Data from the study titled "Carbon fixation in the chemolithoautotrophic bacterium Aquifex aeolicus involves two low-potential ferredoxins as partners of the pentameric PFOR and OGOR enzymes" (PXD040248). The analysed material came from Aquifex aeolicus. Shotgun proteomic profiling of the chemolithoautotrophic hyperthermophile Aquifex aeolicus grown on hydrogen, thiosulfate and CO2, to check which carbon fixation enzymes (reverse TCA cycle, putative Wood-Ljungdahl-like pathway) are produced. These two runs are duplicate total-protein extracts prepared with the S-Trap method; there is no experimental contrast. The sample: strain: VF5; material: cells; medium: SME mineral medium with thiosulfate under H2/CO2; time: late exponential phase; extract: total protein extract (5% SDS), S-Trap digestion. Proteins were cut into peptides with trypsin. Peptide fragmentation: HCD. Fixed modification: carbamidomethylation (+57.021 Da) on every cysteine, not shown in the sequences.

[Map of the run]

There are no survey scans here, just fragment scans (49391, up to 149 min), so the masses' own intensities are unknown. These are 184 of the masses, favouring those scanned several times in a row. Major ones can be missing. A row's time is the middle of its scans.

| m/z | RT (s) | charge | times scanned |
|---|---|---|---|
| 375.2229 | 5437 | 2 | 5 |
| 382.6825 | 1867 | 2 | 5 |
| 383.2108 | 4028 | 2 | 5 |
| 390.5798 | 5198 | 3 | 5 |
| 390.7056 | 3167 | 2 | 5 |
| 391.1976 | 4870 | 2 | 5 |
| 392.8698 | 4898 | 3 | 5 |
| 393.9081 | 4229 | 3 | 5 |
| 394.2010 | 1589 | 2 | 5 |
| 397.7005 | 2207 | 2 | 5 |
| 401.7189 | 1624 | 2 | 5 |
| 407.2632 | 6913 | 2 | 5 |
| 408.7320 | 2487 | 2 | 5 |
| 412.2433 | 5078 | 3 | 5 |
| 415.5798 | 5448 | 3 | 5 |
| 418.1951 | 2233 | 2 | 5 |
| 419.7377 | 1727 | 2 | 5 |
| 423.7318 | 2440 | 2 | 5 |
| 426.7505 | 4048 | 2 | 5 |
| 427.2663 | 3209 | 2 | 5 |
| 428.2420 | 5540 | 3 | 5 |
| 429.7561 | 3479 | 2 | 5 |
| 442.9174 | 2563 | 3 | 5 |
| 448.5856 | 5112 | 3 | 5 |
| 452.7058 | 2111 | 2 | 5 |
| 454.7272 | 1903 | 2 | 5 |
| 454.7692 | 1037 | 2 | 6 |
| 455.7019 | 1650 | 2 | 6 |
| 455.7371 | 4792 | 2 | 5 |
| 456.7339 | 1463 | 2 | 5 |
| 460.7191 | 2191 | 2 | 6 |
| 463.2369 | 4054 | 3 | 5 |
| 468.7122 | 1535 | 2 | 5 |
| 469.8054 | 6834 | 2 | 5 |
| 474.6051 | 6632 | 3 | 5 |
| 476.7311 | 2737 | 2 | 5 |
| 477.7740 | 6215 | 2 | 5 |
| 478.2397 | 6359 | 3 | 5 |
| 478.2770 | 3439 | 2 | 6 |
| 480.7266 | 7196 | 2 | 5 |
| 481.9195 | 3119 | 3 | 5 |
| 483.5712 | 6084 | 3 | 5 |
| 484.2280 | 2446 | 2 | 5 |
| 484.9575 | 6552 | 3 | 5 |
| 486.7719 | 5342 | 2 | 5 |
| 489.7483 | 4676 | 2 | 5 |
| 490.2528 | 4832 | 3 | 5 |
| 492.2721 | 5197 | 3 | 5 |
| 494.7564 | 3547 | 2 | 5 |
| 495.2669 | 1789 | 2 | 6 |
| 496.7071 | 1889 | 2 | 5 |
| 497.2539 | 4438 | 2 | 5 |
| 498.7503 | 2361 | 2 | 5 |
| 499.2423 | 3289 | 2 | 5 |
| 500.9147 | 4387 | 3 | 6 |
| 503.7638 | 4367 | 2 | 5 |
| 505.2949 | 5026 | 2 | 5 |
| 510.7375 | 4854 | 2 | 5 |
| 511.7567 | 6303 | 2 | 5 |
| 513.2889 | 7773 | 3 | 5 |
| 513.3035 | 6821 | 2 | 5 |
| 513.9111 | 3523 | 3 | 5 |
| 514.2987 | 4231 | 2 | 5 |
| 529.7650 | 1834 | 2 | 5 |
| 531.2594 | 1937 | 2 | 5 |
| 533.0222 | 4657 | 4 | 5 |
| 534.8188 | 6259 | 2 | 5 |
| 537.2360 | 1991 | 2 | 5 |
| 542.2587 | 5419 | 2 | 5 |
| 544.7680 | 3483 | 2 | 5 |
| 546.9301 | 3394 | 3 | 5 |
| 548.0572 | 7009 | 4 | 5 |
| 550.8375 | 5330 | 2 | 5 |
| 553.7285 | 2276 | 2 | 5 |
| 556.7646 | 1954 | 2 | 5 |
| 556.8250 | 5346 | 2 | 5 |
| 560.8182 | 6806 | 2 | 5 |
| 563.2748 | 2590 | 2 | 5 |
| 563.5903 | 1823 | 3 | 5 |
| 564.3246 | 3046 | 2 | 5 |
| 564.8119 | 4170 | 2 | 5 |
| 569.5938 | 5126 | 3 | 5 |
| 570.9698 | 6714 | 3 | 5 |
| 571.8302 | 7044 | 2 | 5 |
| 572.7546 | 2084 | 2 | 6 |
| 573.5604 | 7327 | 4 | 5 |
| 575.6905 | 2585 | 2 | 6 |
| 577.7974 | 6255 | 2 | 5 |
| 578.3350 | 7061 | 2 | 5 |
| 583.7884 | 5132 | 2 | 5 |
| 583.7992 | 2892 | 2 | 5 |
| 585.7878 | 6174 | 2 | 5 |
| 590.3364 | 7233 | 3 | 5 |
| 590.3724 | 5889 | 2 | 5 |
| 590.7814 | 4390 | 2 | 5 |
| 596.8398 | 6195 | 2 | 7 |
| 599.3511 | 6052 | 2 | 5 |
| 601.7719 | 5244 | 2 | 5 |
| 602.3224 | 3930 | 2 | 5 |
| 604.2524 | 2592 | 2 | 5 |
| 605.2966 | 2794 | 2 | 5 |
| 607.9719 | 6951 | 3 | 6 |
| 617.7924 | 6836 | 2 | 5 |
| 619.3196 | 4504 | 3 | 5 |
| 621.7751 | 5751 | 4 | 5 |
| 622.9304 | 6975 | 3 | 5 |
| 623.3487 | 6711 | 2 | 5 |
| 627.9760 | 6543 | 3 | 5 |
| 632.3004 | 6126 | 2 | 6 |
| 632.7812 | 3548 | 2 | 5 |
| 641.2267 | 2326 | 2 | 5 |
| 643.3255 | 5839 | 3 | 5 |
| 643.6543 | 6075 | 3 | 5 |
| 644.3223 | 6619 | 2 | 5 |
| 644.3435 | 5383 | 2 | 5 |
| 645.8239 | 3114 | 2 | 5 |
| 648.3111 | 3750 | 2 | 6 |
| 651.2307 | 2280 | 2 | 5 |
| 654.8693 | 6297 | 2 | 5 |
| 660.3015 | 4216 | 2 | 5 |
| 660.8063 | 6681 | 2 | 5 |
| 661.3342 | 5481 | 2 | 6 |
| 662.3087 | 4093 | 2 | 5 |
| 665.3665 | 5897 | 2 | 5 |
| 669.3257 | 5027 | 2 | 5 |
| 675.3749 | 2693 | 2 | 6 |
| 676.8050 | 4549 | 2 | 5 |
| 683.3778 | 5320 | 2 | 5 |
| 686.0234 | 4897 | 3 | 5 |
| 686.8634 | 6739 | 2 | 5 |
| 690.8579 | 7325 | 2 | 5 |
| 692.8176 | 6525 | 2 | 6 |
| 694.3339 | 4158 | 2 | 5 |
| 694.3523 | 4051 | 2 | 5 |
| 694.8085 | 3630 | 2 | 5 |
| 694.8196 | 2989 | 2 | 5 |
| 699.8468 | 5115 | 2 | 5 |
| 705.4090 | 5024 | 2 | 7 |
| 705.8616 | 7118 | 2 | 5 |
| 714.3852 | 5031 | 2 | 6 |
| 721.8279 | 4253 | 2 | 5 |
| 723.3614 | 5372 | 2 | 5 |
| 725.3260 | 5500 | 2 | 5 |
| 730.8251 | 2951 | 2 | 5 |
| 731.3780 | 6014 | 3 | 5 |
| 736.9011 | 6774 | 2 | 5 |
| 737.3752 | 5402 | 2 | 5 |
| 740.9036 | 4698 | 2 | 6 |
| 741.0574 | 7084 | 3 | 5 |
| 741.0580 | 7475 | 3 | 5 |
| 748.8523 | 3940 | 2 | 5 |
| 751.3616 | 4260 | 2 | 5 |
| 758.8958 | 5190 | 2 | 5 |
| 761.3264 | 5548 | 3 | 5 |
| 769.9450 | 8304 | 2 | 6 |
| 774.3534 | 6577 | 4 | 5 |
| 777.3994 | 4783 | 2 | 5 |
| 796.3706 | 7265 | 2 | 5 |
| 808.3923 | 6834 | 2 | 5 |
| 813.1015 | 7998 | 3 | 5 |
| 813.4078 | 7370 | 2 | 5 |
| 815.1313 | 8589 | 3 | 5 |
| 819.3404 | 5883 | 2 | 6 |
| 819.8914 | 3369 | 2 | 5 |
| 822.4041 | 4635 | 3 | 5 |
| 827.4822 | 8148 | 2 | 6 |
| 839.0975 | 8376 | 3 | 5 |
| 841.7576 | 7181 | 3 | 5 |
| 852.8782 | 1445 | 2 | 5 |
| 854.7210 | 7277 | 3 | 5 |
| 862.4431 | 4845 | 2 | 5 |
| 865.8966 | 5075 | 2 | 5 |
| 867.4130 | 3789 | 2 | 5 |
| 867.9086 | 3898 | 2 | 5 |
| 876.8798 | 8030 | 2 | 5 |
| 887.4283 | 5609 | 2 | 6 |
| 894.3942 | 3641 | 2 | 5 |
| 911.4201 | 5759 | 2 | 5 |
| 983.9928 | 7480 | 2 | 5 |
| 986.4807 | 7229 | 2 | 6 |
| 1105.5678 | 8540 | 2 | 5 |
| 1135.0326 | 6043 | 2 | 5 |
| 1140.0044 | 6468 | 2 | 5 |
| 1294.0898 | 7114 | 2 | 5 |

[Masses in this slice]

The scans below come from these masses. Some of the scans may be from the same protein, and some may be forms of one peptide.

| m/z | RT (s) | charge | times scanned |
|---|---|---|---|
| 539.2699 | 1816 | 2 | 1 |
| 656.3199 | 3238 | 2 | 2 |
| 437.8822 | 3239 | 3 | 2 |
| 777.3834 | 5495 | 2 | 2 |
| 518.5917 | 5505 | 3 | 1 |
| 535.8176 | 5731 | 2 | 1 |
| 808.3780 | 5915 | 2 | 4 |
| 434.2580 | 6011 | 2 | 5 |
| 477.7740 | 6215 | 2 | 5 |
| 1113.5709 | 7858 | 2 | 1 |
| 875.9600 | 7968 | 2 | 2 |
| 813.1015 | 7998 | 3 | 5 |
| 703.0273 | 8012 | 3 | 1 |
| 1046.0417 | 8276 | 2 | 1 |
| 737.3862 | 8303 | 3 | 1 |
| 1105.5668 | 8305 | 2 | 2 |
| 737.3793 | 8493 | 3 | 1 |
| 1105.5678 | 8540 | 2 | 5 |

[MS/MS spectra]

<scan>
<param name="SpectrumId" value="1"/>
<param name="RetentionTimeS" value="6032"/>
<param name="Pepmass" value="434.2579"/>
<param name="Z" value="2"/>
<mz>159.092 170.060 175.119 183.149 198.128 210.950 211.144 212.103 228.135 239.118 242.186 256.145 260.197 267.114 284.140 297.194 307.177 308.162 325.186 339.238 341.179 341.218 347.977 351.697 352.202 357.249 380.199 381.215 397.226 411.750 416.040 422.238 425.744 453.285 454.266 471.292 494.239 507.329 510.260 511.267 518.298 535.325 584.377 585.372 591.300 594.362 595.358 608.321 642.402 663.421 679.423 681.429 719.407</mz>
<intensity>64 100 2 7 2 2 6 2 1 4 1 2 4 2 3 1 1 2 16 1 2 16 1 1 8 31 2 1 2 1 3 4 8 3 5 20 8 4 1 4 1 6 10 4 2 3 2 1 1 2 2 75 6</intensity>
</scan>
Fragment assignments: y6 681.429, imm W 159.092, y3 357.249, y4 471.292, int PIN 325.186, y6(2+) 341.218, y5 584.377, b4-NH3 494.239, precursor-NH3(2+) 425.744, int PI-CO 183.149, int PI 211.144, int PINPL 535.325, y4-NH3 454.266, b4 511.267, y2 260.197, int PINP 422.238, y4-H2O 453.285, b2 284.140, int NP 212.103, a2 256.145, b3 397.226, b5-NH3 591.300, y3-H2O 339.238, int IN 228.135, b5 608.321, y2-H2O 242.186
Interpretation: WPINPLK
ID confidence: 99%
Source protein: Succinyl-CoA ligase beta subunit (sucC1, O67330)

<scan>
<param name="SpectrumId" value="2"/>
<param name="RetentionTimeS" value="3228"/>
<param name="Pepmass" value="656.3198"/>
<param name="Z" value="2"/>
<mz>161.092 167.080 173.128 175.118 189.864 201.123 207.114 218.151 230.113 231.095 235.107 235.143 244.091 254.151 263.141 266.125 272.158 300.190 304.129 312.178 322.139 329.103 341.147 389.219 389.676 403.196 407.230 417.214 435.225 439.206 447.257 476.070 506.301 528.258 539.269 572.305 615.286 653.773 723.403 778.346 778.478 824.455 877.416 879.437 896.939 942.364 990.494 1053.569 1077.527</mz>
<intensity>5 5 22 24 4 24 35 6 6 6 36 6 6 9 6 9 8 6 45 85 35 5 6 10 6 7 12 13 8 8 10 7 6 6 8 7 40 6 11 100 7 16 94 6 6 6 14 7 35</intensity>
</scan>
Fragment assignments: y6 778.346, y7 877.416, y2 312.178, b3-H2O 304.129, y5 615.286, b2 235.107, b3 322.139, a2 207.114, y9 1077.527, y1 175.118, int SI 201.123, int SI-CO 173.128, y8 990.494, b4-H2O 417.214, a4 407.230, int ASI-H2O 254.151, y9(2+) 539.269, b4 435.225, y7(2+) 439.206, int ASI 272.158, int SIV 300.190, y4 528.258, y6(2+) 389.676, int VY 263.141, int VY-CO 235.143
Interpretation: YASIVYSTDHR
ID confidence: 99%
Source protein: Succinyl-CoA ligase beta subunit (sucC1, O67330)

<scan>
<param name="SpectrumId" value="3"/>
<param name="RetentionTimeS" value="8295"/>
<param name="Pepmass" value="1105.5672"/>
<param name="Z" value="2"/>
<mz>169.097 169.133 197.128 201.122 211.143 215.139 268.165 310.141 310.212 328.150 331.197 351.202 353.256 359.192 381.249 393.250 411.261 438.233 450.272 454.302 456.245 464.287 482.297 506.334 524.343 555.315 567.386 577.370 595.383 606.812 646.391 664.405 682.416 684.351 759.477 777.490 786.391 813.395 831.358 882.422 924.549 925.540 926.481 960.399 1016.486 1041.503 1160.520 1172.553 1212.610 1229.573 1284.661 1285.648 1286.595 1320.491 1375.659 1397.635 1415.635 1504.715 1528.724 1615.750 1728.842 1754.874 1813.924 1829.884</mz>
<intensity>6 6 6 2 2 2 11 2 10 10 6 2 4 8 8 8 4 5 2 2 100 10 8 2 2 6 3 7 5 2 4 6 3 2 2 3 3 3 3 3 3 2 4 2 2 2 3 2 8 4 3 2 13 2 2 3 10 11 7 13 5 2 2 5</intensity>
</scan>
Fragment assignments: y4 456.245, y15 1615.750, y12 1286.595, b3 268.165, y13 1415.635, int PVL 310.212, b5-H2O 464.287, b4 381.249, y3 359.192, b5 482.297, y14 1528.724, b6-H2O 577.370, b2 169.097, int PV 197.128, b7-H2O 664.405, y5 555.315, int PV-CO 169.133, y4-H2O 438.233, b6 595.383, y16 1728.842, y17 1829.884, a4 353.256, y11 1229.573, int PVLT 411.261, y8 926.481, b13 1284.661, b9 924.549, b7 682.416, a6 567.386, y7 813.395, b8-H2O 777.490, y13-H2O 1397.635, b17 1754.874, y9 1041.503, int PPD 310.141, y6 684.351, int LS 201.122, y10 1172.553, int PVLTL 524.343, a5 454.302, int LT 215.139
Interpretation: APVLTLSLEGGMDIEEVPPDK
ID confidence: 99%
Source protein: Succinyl-CoA ligase beta subunit (sucC1, O67330)

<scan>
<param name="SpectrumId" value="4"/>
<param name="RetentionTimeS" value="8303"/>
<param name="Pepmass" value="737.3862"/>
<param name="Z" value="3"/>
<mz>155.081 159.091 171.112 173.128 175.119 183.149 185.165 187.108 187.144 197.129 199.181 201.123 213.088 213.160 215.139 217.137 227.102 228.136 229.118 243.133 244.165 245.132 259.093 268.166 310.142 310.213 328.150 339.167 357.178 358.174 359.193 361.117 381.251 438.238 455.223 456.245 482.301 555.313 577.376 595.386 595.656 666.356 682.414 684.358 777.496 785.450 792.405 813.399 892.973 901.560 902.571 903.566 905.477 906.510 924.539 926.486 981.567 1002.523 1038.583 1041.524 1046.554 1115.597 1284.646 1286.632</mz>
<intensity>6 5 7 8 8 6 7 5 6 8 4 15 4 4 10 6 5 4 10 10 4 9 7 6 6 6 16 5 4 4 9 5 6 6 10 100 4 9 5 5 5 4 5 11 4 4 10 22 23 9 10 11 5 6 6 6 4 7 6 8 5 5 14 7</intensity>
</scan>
Same neutral mass as scan 3, in a different charge state and at about the same time. Shared peaks include scan 3's b13, y3, y4, y5, y6, y7, y8 and y9.
Fragment assignments: y4 456.245, y7 813.399, int LS 201.123, b13 1284.646, y6 684.358, int DI 229.118, int LT 215.139, int LE 243.133, y3 359.193, y5 555.313, int PV 197.129, y9 1041.524, int LS-CO 173.128, int VL-CO 185.165, int EE 259.093, y8 926.486, b4 381.251, b11 1038.583, b9 924.539, int LT-CO 187.144, b3 268.166, y4-H2O 438.238, int PVL 310.213, int PPD 310.142, b6-H2O 577.376, b7 682.414, int GGMD 361.117, b6 595.386, b8-H2O 777.496, b5 482.301, int LEGG 357.178, int PD 213.088, int VL 213.160, b10 981.567
Interpretation: APVLTLSLEGGMDIEEVPPDK
ID confidence: 90%
Source protein: Succinyl-CoA ligase beta subunit (sucC1, O67330)

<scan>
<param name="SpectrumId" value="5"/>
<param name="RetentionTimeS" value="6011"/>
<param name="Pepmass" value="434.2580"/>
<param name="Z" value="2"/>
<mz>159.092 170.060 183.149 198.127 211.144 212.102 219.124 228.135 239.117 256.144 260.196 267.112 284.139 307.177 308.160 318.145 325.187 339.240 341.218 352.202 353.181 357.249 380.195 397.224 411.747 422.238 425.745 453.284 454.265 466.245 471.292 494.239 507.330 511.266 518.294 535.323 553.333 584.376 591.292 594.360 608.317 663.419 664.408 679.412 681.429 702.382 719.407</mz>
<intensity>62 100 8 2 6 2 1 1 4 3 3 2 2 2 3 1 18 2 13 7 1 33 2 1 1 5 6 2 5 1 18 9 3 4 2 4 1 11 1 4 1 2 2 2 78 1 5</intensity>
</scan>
The same precursor as scan 1 and at about the same time. Shared peaks include that scan's b4, b5, y2, y3, y4, y5, y6 and y6(2+).
Fragment assignments: y6 681.429, imm W 159.092, y3 357.249, y4 471.292, int PIN 325.187, y6(2+) 341.218, y5 584.376, b4-NH3 494.239, int PI-CO 183.149, precursor-NH3(2+) 425.745, int PI 211.144, int PINP 422.238, y4-NH3 454.265, int PINPL 535.323, b4 511.266, y2 260.196, a2 256.144, y4-H2O 453.284, int NP 212.102, b2 284.139, y3-H2O 339.240, y6-NH3 664.408, b5-NH3 591.292, b3 397.224, int IN 228.135, b5 608.317
Interpretation: WPINPLK
ID confidence: 99%
Source protein: Succinyl-CoA ligase beta subunit (sucC1, O67330)

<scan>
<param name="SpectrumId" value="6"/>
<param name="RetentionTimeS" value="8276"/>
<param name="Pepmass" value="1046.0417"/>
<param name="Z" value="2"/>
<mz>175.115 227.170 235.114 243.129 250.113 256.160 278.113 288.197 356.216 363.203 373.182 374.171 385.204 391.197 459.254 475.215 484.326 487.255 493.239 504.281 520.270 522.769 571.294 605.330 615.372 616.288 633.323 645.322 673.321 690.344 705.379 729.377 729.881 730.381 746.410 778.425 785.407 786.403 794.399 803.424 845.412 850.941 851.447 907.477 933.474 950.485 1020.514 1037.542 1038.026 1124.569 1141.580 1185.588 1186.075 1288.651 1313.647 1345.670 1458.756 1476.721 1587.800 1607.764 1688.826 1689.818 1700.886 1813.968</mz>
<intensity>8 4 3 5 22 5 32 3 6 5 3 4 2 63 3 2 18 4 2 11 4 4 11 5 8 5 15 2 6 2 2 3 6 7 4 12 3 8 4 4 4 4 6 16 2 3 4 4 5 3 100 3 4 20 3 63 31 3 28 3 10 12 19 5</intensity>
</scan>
Fragment assignments: y9 1141.580, b3 391.197, y11 1345.670, b2 278.113, y12 1458.756, y13 1587.800, y10 1288.651, y14 1700.886, y4 484.326, y7 907.477, b5 633.323, y6 778.425, b4 504.281, y9(2+) 571.294, b7-NH3 786.403, y5 615.372, y12(2+) isotope 730.381, int LLE 356.216, y12(2+) 729.881, y14(2+) isotope 851.447, b5-NH3 616.288, a3 363.203, y15 1813.968, a5 605.330, y8(2+) 522.769, b3-NH3 374.171, b7 803.424, y13(2+) 794.399, b6 746.410, y14(2+) 850.941, precursor-NH3(2+) 1037.542, b4-NH3 487.255, b11 1313.647, b12 1476.721, b8 950.485, b13 1607.764, b3-H2O 373.182, b6-NH3 729.377, b7-H2O 785.407, y9-NH3 1124.569, y2 288.197, b8-NH3 933.474
Interpretation: NYLLELGFPHEYMPVLR
ID confidence: 99%
Source protein: Succinyl-CoA ligase beta subunit (sucC1, O67330)

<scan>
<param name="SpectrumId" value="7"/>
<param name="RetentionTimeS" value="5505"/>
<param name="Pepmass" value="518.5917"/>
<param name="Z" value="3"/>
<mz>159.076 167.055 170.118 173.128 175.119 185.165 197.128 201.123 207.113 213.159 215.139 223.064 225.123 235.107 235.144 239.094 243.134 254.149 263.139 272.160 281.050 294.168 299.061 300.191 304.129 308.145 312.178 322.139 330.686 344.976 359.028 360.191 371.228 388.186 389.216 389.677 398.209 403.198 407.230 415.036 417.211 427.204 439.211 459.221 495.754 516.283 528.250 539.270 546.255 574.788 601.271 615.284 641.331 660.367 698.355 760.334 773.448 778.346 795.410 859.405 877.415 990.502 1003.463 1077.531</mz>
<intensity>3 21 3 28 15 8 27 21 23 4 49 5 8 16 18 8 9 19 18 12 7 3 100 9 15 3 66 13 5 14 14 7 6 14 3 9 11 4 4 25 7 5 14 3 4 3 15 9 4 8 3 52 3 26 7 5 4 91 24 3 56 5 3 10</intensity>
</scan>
Against scan 2, the neutral mass is about 242.13 Da heavier. Shared peaks include scan 2's y5, y6, y6(2+), y7, y7(2+), y8, y9 and y9(2+).
Fragment assignments: y6 778.346, y2 312.178, y7 877.415, y5 615.284, a2 215.139, int SI-CO 173.128, int YA-CO 207.113, int SI 201.123, int ASI-H2O 254.149, int VY 263.139, int VY-CO 235.144, int YA 235.107, y4 528.250, y1 175.119, int YAS-H2O 304.129, b3-H2O 388.186, y7(2+) 439.211, int YAS 322.139, int ASI 272.160, y9 1077.531, y9(2+) 539.270, y6(2+) 389.677, int SIV 300.191, b2 243.134, b2-H2O 225.123, int IV-CO 185.165, y10(2+) 574.788, int ASIV 371.228, y3 427.204, y8 990.502, y6-H2O 760.334, int IV 213.159, y8(2+) 495.754, b5-H2O 546.255, int AS 159.076, y7-H2O 859.405, y5(2+) 308.145, b4-H2O 459.221, y2-H2O 294.168
Interpretation: ELYASIVYSTDHR
ID confidence: 99%
Source protein: Succinyl-CoA ligase beta subunit (sucC1, O67330)

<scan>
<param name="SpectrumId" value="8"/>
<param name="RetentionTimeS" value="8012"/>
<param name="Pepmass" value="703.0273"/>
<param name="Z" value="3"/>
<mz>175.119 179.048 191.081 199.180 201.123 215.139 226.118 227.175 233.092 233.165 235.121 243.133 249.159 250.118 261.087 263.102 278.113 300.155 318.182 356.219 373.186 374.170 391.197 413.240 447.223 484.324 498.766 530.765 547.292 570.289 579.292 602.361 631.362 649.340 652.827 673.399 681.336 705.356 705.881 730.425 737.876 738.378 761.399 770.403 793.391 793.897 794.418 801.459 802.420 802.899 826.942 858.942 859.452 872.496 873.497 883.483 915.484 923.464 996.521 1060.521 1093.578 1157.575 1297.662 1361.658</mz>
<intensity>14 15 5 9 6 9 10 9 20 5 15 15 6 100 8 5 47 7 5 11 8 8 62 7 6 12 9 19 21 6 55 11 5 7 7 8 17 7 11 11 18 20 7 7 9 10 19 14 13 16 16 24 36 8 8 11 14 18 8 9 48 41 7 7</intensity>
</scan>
Relative to scan 6, the neutral mass is about 15.99 Da heavier. Shared peaks include that scan's b2, b3 and y4. Moved by the same mass, divided by the ion's charge: scan 6's y5 to 631.362, y6 to 794.418, y7 to 923.464, y8(2+) to 530.765, y9 to 1157.575.
Fragment assignments: a2 250.118, b3 391.197, y9(2+) 579.292, y9-CH4SO 1093.578, b2 278.113, y9 1157.575, y14(2+) 858.942, y9-CH4SO(2+) 547.292, y12(2+) isotope 738.378, y6 794.418, y8(2+) 530.765, y7 923.464, y12(2+) 737.876, y11(2+) 681.336, y14-CH4SO(2+) 826.942, int PH 235.121, int LE 243.133, y15(2+) 915.484, y1 175.119, y4 484.324, y12-CH4SO(2+) 705.881, y6-CH4SO 730.425, y15-CH4SO(2+) 883.483, int LLE 356.219, y13-H2O(2+) isotope 793.897, y8 1060.521, int LL-CO 199.180, int LL 227.175, int LE-CO 215.139, y13-H2O(2+) 793.391, y8-CH4SO(2+) 498.766, b3-NH3 374.170, b2-NH3 261.087, y8-CH4SO 996.521, b3-H2O 373.186, y10(2+) 652.827, y11-CH4SO 1297.662, int LELG 413.240, y11-CH4SO(2+) 649.340, y11 1361.658, int ELG 300.155, int ELGF 447.223, y9-H2O(2+) 570.289, y5 631.362, int LGF 318.182
Interpretation: NYLLELGFPHEYM(ox)PVLR
ID confidence: 99%
Source protein: Succinyl-CoA ligase beta subunit (sucC1, O67330)

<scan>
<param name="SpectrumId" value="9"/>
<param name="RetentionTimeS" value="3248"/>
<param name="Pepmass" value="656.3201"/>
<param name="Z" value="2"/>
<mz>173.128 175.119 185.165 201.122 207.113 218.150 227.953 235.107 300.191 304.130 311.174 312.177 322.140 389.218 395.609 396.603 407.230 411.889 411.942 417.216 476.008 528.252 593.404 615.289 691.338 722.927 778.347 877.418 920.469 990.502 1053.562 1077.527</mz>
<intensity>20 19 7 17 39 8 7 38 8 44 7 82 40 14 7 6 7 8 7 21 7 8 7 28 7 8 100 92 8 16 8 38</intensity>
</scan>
The same precursor as scan 2 and at about the same time. The peaks in common include scan 2's y1, y2, y4, y5, y6, y7, y8 and y9.
Fragment assignments: y6 778.347, y7 877.418, y2 312.177, b3-H2O 304.130, b3 322.140, a2 207.113, y9 1077.527, b2 235.107, y5 615.289, b4-H2O 417.216, int SI-CO 173.128, y1 175.119, int SI 201.122, y8 990.502, y4 528.252, int SIV 300.191
Interpretation: YASIVYSTDHR
ID confidence: 99%
Source protein: Succinyl-CoA ligase beta subunit (sucC1, O67330)

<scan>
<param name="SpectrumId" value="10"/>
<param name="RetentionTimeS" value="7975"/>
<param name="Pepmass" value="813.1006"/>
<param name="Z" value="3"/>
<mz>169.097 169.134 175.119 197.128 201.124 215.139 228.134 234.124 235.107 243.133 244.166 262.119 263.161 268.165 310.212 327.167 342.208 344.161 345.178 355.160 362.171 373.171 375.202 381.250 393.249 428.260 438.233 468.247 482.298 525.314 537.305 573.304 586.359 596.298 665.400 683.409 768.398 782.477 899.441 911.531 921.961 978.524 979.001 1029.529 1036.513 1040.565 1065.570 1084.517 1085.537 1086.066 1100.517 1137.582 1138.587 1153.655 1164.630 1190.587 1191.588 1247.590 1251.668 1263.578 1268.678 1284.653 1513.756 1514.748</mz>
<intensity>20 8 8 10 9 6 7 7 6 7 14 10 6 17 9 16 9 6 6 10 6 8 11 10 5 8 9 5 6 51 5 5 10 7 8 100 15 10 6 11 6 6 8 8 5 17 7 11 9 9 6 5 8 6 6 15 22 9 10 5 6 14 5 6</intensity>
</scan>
Against scan 4, the neutral mass is about 227.14 Da heavier. Recurring here: that scan's b3, b4, b5 and b13. Shifted by that mass: scan 4's y7 to 1040.565 (y9 here), y9 to 1268.678 (y11 here).
Fragment assignments: y6 683.409, b2 169.097, y9 1040.565, b3 268.165, b13 1284.653, y7 782.477, b4 381.250, y5 586.359, y6(2+) 342.208, int PVL 310.212, int PPDK 438.233, y6-H2O 665.400, y17(2+) 921.961, b5 482.298, y11 1268.678, y14 isotope 1514.748, y10 1153.655, int PPDKV 537.305, b22-NH3(2+) 1137.582, y14 1513.756
Interpretation: APVLTLSLEGGMDIEEVPPDKVK
ID confidence: 99%
Source protein: Succinyl-CoA ligase beta subunit (sucC1, O67330)
Likely also present: ESGVLPYTVM(ox)VYGQMNEPPGVR (3+, m/z 813.73): y1 175.119, b4 373.171, y4 428.260, y5 525.314, y7 768.398, y8 899.441, y10 1084.517, y11 1247.590

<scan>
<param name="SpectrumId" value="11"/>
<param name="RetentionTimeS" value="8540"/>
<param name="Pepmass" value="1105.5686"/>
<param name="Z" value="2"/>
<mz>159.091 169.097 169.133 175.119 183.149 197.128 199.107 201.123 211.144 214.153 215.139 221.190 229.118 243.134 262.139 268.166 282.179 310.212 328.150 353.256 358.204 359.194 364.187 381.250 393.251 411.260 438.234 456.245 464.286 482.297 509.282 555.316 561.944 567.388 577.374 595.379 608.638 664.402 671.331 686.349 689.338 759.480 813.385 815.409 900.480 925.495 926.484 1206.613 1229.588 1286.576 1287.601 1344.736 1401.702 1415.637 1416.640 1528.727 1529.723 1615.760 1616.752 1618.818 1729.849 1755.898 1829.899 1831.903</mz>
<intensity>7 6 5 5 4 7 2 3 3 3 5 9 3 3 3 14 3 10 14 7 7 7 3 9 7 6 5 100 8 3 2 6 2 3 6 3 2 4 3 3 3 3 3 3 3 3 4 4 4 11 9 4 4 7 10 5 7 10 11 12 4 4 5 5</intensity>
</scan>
The same precursor as scan 3, but 4 min later. Shared peaks include scan 3's y7, y8, y11, y12, y13, y14, y15 and y17.
Fragment assignments: y4 456.245, b3 268.166, y15 isotope 1616.752, y12 1286.576, int PVL 310.212, y13 isotope 1416.640, y15 1615.760, b4 381.250, b5-H2O 464.286, y3 359.194, int PV 197.128, a4 353.256, y14 isotope 1529.723, y13 1415.637, y5 555.316, int PVLT 411.260, b6-H2O 577.374, b2 169.097, y4-H2O 438.234, y17 1829.899, int PV-CO 169.133, int LT 215.139, y14 1528.727, y8 926.484, y11 1229.588, b7-H2O 664.402, y2 262.139, b5 482.297, y7 813.385, int DI 229.118, b6 595.379, int LE 243.134, a6 567.388, int LS 201.123
Interpretation: APVLTLSLEGGMDIEEVPPDK
ID confidence: 99%
Source protein: Succinyl-CoA ligase beta subunit (sucC1, O67330)

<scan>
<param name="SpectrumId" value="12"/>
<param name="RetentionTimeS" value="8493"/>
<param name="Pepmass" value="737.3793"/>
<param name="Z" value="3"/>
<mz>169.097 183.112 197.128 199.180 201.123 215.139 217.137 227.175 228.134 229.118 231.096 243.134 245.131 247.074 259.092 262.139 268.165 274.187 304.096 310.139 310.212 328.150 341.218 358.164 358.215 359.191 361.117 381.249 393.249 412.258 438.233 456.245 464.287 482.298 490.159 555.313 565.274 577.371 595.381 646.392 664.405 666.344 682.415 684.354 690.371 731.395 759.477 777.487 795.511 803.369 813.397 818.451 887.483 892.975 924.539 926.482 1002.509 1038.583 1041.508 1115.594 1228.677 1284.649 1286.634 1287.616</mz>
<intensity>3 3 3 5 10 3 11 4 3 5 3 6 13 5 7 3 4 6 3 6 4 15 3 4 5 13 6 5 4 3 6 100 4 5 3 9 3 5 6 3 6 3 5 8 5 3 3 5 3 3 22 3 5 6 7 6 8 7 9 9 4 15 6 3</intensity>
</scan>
Same neutral mass as scan 3, at another charge, but 3 min later. The peaks in common include scan 3's b13, y3, y4, y5, y6, y7, y8 and y9.
Fragment assignments: y4 456.245, y7 813.397, b13 1284.649, y3 359.191, int LS 201.123, y9 1041.508, y5 555.313, y6 684.354, b9 924.539, b11 1038.583, int EE 259.092, y8 926.482, y4-H2O 438.233, int GGMD 361.117, b7-H2O 664.405, int LE 243.134, int PPD 310.139, b6 595.381, int MD 247.074, b6-H2O 577.371, b5 482.298, int DI 229.118, b8-H2O 777.487, b4 381.249, b7 682.415, b3 268.165, int PVL 310.212, b5-H2O 464.287, int LT 215.139, int PV 197.128, y6-H2O 666.344, int EE-CO 231.096, b2 169.097, y2 262.139, int LS-H2O 183.112, int GMD 304.096
Interpretation: APVLTLSLEGGMDIEEVPPDK
ID confidence: 99%
Source protein: Succinyl-CoA ligase beta subunit (sucC1, O67330)

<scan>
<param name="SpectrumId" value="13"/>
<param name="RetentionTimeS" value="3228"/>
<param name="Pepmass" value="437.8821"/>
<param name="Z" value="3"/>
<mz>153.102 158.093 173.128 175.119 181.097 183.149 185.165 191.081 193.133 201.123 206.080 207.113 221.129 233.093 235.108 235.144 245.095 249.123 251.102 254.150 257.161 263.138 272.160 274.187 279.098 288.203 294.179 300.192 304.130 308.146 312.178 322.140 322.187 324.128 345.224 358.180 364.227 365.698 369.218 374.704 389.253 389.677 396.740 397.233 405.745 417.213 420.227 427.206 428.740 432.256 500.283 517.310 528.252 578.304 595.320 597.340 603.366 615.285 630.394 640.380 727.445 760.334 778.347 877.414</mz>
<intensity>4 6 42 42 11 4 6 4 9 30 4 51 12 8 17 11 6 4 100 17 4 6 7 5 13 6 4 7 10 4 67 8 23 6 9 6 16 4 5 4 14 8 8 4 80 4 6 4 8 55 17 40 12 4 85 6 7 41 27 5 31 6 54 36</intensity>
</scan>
The same neutral mass as scan 2, in a different charge state and at about the same time. The peaks in common include that scan's b3, y1, y2, y4, y5, y6, y6(2+) and y7.
Fragment assignments: y2 312.178, y6 778.347, a2 207.113, y1 175.119, y5 615.285, y7 877.414, int ASI-H2O 254.150, b2 235.108, y4 528.252, b3-H2O 304.130, b3 322.140, y6(2+) 389.677, int ASI 272.160, int SIV 300.192, y1-NH3 158.093, y6-H2O 760.334, y3 427.206, b4-H2O 417.213, y5(2+) 308.146
Interpretation: YASIVYSTDHR
ID confidence: 99%
Source protein: Succinyl-CoA ligase beta subunit (sucC1, O67330)

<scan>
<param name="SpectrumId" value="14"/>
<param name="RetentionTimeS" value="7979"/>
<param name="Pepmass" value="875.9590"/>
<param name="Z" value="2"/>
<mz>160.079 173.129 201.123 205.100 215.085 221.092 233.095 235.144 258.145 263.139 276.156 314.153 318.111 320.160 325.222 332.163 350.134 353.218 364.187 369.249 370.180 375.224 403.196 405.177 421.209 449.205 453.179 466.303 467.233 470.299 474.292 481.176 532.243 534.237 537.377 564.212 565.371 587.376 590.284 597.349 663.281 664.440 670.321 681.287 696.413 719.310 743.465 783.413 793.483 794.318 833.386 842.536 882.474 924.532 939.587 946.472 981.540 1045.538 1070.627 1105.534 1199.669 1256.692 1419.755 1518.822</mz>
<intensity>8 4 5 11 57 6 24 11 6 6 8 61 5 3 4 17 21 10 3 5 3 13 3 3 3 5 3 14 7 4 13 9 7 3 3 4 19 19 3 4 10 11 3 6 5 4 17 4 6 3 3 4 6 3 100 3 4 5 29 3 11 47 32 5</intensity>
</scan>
Fragment assignments: y9 939.587, b3-H2O 314.153, b2-H2O 215.085, y12 1256.692, y13 1419.755, y10 1070.627, b2 233.095, int YGE 350.134, int PVGVLV 565.371, y5 587.376, y7 743.465, b3 332.163, int PVGVL 466.303, y3 375.224, y4 474.292, y11 1199.669, a2 205.100, int VY-CO 235.144, int PVGV 353.218, b6-H2O 663.281, int YGEM 481.176, y2 276.156, y2-H2O 258.145, b6 681.287, int YG 221.092, int VY 263.139, int TV 201.123, int VGVL 369.249, int GEM 318.111, int VYGE 449.205, y14 1518.822, y8 842.536, y9(2+) 470.299, int TV-CO 173.129, int TVY 364.187, b7-H2O 794.318, int VYG 320.160, int TVYG 421.209, b5-H2O 534.237
Interpretation: MTVYGEMPVGVLVVEK
ID confidence: 99%
Source protein: Succinyl-CoA ligase beta subunit (sucC1, O67330)

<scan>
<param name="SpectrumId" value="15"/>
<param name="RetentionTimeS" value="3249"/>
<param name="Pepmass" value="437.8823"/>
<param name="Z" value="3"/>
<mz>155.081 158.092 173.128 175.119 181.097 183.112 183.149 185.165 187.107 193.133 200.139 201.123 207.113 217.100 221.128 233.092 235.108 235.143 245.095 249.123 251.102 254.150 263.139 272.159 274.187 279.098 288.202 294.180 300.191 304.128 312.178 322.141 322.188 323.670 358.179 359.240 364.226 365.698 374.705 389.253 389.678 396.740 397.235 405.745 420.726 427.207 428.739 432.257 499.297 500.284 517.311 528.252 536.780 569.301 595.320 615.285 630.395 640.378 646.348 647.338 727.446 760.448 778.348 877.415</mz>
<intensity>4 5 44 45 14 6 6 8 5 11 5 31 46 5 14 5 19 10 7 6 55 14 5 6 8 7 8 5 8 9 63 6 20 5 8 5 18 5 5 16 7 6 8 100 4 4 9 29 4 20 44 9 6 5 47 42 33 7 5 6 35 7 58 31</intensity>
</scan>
The same neutral mass as scan 2, at another charge and at about the same time. Shared peaks include scan 2's b3, y1, y2, y4, y5, y6, y6(2+) and y7.
Fragment assignments: y2 312.178, y6 778.348, a2 207.113, y1 175.119, y5 615.285, y7 877.415, b2 235.108, int ASI-H2O 254.150, y4 528.252, b3-H2O 304.128, int SIV 300.191, y6(2+) 389.678, int ASI 272.159, b3 322.141, b2-H2O 217.100, y1-NH3 158.092, y3 427.207
Interpretation: YASIVYSTDHR
ID confidence: 99%
Source protein: Succinyl-CoA ligase beta subunit (sucC1, O67330)

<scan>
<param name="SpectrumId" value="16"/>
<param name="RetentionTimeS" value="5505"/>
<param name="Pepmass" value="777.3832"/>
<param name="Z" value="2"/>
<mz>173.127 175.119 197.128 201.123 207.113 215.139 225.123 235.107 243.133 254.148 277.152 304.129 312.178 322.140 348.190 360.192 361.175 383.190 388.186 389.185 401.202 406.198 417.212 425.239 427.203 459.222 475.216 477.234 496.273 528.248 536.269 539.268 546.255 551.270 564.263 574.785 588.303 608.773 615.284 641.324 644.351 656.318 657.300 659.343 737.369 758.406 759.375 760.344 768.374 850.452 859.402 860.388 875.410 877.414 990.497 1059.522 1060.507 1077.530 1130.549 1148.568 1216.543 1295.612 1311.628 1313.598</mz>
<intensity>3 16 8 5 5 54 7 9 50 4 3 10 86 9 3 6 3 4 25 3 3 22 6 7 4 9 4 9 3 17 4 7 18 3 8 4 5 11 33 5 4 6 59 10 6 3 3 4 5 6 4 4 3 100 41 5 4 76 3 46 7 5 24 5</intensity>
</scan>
The same neutral mass as scan 7, at another charge and at about the same time. Shared peaks include scan 7's y3, y4, y5, y7, y8, y9, y9(2+) and y10(2+).
Fragment assignments: y7 877.414, y2 312.178, y9 1077.530, a2 215.139, b2 243.133, y10 1148.568, y8 990.497, y5 615.284, b3-H2O 388.186, y11 1311.628, b3 406.198, b5-H2O 546.255, y4 528.248, y1 175.119, int YAS-H2O 304.129, b6-H2O 659.343, int YA 235.107, b4-H2O 459.222, int YAS 322.140, b4 477.234, b5 564.263, y9(2+) 539.268, b2-H2O 225.123, y11(2+) 656.318, y9-H2O 1059.522, int YA-CO 207.113, int SI 201.123, precursor-H2O(2+) 768.374, y7-H2O 859.402, a5 536.269, y10(2+) 574.785, y3 427.203, y7-NH3 860.388, y9-NH3 1060.507, int LYA 348.190, b7-H2O 758.406, int SI-CO 173.127, y10-H2O 1130.549, int LY 277.152
Interpretation: ELYASIVYSTDHR
ID confidence: 99%
Source protein: Succinyl-CoA ligase beta subunit (sucC1, O67330)

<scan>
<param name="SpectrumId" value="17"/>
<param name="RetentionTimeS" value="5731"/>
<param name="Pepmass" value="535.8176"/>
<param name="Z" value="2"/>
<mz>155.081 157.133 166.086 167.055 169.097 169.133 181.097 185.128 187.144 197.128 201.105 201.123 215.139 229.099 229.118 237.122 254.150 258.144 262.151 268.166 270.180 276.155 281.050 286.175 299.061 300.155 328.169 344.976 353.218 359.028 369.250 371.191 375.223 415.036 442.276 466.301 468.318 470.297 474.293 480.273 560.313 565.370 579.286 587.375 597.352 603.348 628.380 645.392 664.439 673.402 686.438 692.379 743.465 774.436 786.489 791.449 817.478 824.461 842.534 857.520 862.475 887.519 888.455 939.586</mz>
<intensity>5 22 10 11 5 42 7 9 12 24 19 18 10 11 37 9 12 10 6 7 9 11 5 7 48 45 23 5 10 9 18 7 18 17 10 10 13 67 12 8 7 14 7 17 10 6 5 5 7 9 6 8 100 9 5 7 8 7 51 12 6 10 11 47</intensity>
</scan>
Compared with scan 14, this peptide measures about 680.28 Da lighter. Shared peaks include that scan's y2, y3, y4, y5, y7, y8, y9 and y9(2+).
Fragment assignments: y7 743.465, y9(2+) 470.297, y8 842.534, y9 939.586, b3 328.169, a2 201.105, int VGVL 369.250, y3 375.223, y5 587.375, int PVGVLV 565.370, int PVG 254.150, y4 474.293, y2 276.155, b2 229.099, y2-H2O 258.144, int PVGVL 466.301, int PVGV 353.218, int GVL 270.180, y6 686.438
Interpretation: MPVGVLVVEK
ID confidence: 99%
Source protein: Succinyl-CoA ligase beta subunit (sucC1, O67330)

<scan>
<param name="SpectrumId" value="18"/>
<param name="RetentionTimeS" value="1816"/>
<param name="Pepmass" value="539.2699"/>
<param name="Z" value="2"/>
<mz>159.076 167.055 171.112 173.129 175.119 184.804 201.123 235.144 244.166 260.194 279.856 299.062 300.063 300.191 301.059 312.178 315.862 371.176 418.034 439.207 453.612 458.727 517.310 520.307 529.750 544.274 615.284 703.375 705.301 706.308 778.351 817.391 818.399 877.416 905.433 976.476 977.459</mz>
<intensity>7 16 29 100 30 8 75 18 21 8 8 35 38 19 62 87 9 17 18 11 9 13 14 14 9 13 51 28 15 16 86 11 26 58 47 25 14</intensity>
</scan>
Compared with scan 13, this peptide measures about 234.10 Da lighter. Shared peaks include that scan's y1, y2, y5, y6 and y7.
Fragment assignments: a2 173.129, y2 312.178, y6 778.351, b2 201.123, y7 877.416, y5 615.284, y1 175.119, b3 300.191, y7(2+) 439.207
Interpretation: SIVYSTDHR
ID confidence: 99%
Source protein: Succinyl-CoA ligase beta subunit (sucC1, O67330)

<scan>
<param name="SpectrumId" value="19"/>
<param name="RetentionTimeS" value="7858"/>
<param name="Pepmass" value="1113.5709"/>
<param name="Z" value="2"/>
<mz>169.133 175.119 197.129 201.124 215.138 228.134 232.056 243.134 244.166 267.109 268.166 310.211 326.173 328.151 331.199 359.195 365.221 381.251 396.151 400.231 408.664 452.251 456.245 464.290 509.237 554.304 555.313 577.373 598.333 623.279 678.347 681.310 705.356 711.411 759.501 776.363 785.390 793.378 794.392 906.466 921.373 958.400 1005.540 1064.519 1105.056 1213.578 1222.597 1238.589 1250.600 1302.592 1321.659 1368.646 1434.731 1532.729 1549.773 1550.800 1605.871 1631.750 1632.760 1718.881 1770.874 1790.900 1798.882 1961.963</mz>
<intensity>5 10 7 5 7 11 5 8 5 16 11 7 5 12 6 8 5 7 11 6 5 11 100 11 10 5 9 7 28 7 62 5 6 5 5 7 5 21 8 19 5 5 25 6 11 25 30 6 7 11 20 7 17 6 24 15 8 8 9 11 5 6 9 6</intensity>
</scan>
Against scan 4, the neutral mass is about 15.99 Da heavier. Recurring here: scan 4's b3, b4, y3, y4 and y5.
Fragment assignments: y4 456.245, b3 268.166, b5-H2O 464.290, precursor-NH3(2+) 1105.056, y12 1302.592, y15 isotope 1632.760, y5 555.313, y15 1631.750, y3 359.195, b4 381.251, y11(2+) 623.279, int PVL 310.211, b6-H2O 577.373, y12-CH4SO 1238.589, b17 1770.874, int EVP 326.173
Interpretation: APVLTLSLEGGM(ox)DIEEVPPDK
ID confidence: 90%
Source protein: Succinyl-CoA ligase beta subunit (sucC1, O67330)

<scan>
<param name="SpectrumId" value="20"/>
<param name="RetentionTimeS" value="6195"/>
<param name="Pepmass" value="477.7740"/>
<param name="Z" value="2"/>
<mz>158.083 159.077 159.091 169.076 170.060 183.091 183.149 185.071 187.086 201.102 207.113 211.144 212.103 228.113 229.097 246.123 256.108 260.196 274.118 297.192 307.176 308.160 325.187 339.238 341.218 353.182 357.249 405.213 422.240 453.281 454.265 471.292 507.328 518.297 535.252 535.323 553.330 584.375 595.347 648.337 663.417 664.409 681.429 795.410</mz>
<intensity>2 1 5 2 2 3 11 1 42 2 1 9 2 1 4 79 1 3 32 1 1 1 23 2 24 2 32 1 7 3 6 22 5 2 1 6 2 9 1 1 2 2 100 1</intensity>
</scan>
Against scan 5, the neutral mass is about 87.03 Da heavier. The peaks in common include scan 5's y2, y3, y4, y5, y6 and y6(2+).
Fragment assignments: y6 681.429, a2 246.123, y3 357.249, b2 274.118, y6(2+) 341.218, int PIN 325.187, y4 471.292, int PI-CO 183.149, int PI 211.144, y5 584.375, int PINP 422.240, y4-NH3 454.265, int PINPL 535.323, imm W 159.091, y4-H2O 453.281, y2 260.196, int NP 212.103, y3-H2O 339.238, b2-H2O 256.108
Interpretation: SWPINPLK
ID confidence: 99%
Source protein: Succinyl-CoA ligase beta subunit (sucC1, O67330)

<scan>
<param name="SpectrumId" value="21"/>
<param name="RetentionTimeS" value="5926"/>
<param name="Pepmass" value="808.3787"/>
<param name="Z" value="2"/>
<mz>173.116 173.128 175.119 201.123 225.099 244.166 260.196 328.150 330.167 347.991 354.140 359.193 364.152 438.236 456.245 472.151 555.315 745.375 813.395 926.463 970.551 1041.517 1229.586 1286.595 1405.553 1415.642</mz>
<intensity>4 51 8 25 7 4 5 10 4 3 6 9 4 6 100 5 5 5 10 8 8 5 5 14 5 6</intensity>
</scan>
Compared with scan 12, this peptide measures about 594.37 Da lighter. Recurring here: scan 12's y3, y4, y5, y7 and y9. Moved by the same mass: scan 12's b9 to 330.167 (b3 here).
Fragment assignments: y4 456.245, a2 173.128, b2 201.123, y12 1286.595, y7 813.395, y3 359.193, y13 1415.642, y4-H2O 438.236, y9 1041.517, y11 1229.586, y5 555.315, b3 330.167
Interpretation: SLEGGMDIEEVPPDK
ID confidence: 99%
Source protein: Succinyl-CoA ligase beta subunit (sucC1, O67330)

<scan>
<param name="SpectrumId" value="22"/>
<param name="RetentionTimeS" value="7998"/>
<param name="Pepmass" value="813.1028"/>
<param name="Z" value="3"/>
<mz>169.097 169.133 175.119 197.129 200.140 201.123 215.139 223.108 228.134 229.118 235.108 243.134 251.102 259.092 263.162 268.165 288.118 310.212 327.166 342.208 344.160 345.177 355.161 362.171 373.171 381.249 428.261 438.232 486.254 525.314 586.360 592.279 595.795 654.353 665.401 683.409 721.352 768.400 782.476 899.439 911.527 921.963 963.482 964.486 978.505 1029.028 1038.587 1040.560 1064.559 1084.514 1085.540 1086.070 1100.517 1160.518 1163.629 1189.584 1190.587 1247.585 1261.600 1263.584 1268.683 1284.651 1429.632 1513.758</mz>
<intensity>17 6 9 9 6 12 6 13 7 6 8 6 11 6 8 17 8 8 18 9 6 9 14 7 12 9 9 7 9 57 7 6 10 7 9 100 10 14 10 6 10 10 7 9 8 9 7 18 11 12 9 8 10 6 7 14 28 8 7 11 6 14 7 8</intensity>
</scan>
The same precursor as scan 10 and at about the same time. Recurring here: scan 10's y5, y6, y6(2+), y7, y9, y11, y14 and y17(2+).
Fragment assignments: y6 683.409, y9 1040.560, b2 169.097, b3 268.165, b13 1284.651, y7 782.476, y17(2+) 921.963, y8 911.527, b4 381.249, y6-H2O 665.401, y19(2+) 1029.028, y6(2+) 342.208, y14 1513.758, int PVL 310.212, y18(2+) 978.505, int PPDK 438.232, y5 586.360, b11 1038.587, y11 1268.683
Interpretation: APVLTLSLEGGMDIEEVPPDKVK
ID confidence: 99%
Source protein: Succinyl-CoA ligase beta subunit (sucC1, O67330)
Likely also present: ESGVLPYTVM(ox)VYGQMNEPPGVR (3+, m/z 813.73): y1 175.119, b4 373.171, y4 428.261, b5 486.254, y5 525.314, y6 654.353, y7 768.400, y8 899.439, y10 1084.514, y11 1247.585

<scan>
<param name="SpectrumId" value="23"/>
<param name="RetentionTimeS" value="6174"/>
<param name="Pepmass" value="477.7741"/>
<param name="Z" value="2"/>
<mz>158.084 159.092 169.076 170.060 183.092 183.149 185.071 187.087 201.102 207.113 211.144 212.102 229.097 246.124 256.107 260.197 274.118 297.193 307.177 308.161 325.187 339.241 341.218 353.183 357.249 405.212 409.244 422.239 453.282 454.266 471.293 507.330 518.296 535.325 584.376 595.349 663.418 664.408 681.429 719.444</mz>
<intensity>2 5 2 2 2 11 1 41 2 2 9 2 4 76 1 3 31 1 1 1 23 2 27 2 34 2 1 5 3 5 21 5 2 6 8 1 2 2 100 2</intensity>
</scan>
Same precursor as scan 20 and at about the same time. The peaks in common include that scan's b2, y2, y3, y4, y5, y6 and y6(2+).
Fragment assignments: y6 681.429, a2 246.124, y3 357.249, b2 274.118, y6(2+) 341.218, int PIN 325.187, y4 471.293, int PI-CO 183.149, int PI 211.144, y5 584.376, int PINPL 535.325, y4-NH3 454.266, int PINP 422.239, imm W 159.092, y2 260.197, y4-H2O 453.282, y6-NH3 664.408, int NP 212.102, y3-H2O 339.241, b2-H2O 256.107
Interpretation: SWPINPLK
ID confidence: 99%
Source protein: Succinyl-CoA ligase beta subunit (sucC1, O67330)

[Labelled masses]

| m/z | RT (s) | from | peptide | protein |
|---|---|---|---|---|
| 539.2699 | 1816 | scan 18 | SIVYSTDHR | sucC1 |
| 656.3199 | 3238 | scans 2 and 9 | YASIVYSTDHR | sucC1 |
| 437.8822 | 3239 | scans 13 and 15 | YASIVYSTDHR | sucC1 |
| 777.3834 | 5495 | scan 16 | ELYASIVYSTDHR | sucC1 |
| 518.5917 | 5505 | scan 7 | ELYASIVYSTDHR | sucC1 |
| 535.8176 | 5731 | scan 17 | MPVGVLVVEK | sucC1 |
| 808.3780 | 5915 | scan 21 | SLEGGMDIEEVPPDK | sucC1 |
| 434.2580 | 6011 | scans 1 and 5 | WPINPLK | sucC1 |
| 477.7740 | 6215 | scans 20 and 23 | SWPINPLK | sucC1 |
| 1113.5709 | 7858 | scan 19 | APVLTLSLEGGM(ox)DIEEVPPDK | sucC1 |
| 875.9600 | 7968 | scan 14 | MTVYGEMPVGVLVVEK | sucC1 |
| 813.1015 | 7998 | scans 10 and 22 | APVLTLSLEGGMDIEEVPPDKVK | sucC1 |
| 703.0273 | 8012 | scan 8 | NYLLELGFPHEYM(ox)PVLR | sucC1 |
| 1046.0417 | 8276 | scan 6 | NYLLELGFPHEYMPVLR | sucC1 |
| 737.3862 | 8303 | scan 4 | APVLTLSLEGGMDIEEVPPDK | sucC1 |
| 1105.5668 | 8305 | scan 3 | APVLTLSLEGGMDIEEVPPDK | sucC1 |
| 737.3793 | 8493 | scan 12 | APVLTLSLEGGMDIEEVPPDK | sucC1 |
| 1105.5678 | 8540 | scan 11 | APVLTLSLEGGMDIEEVPPDK | sucC1 |

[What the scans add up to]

- Scans 1, 2, 3, 4, 5, 6, 7, 8, 9, 10, 11, 12, 13, 14, 15, 16, 17, 18, 19, 20, 21, 22 and 23: 11 peptides of Succinyl-CoA ligase beta subunit (sucC1, O67330). These scans cover residues 79-94, 100-143 and 152-168 of its 436 residues.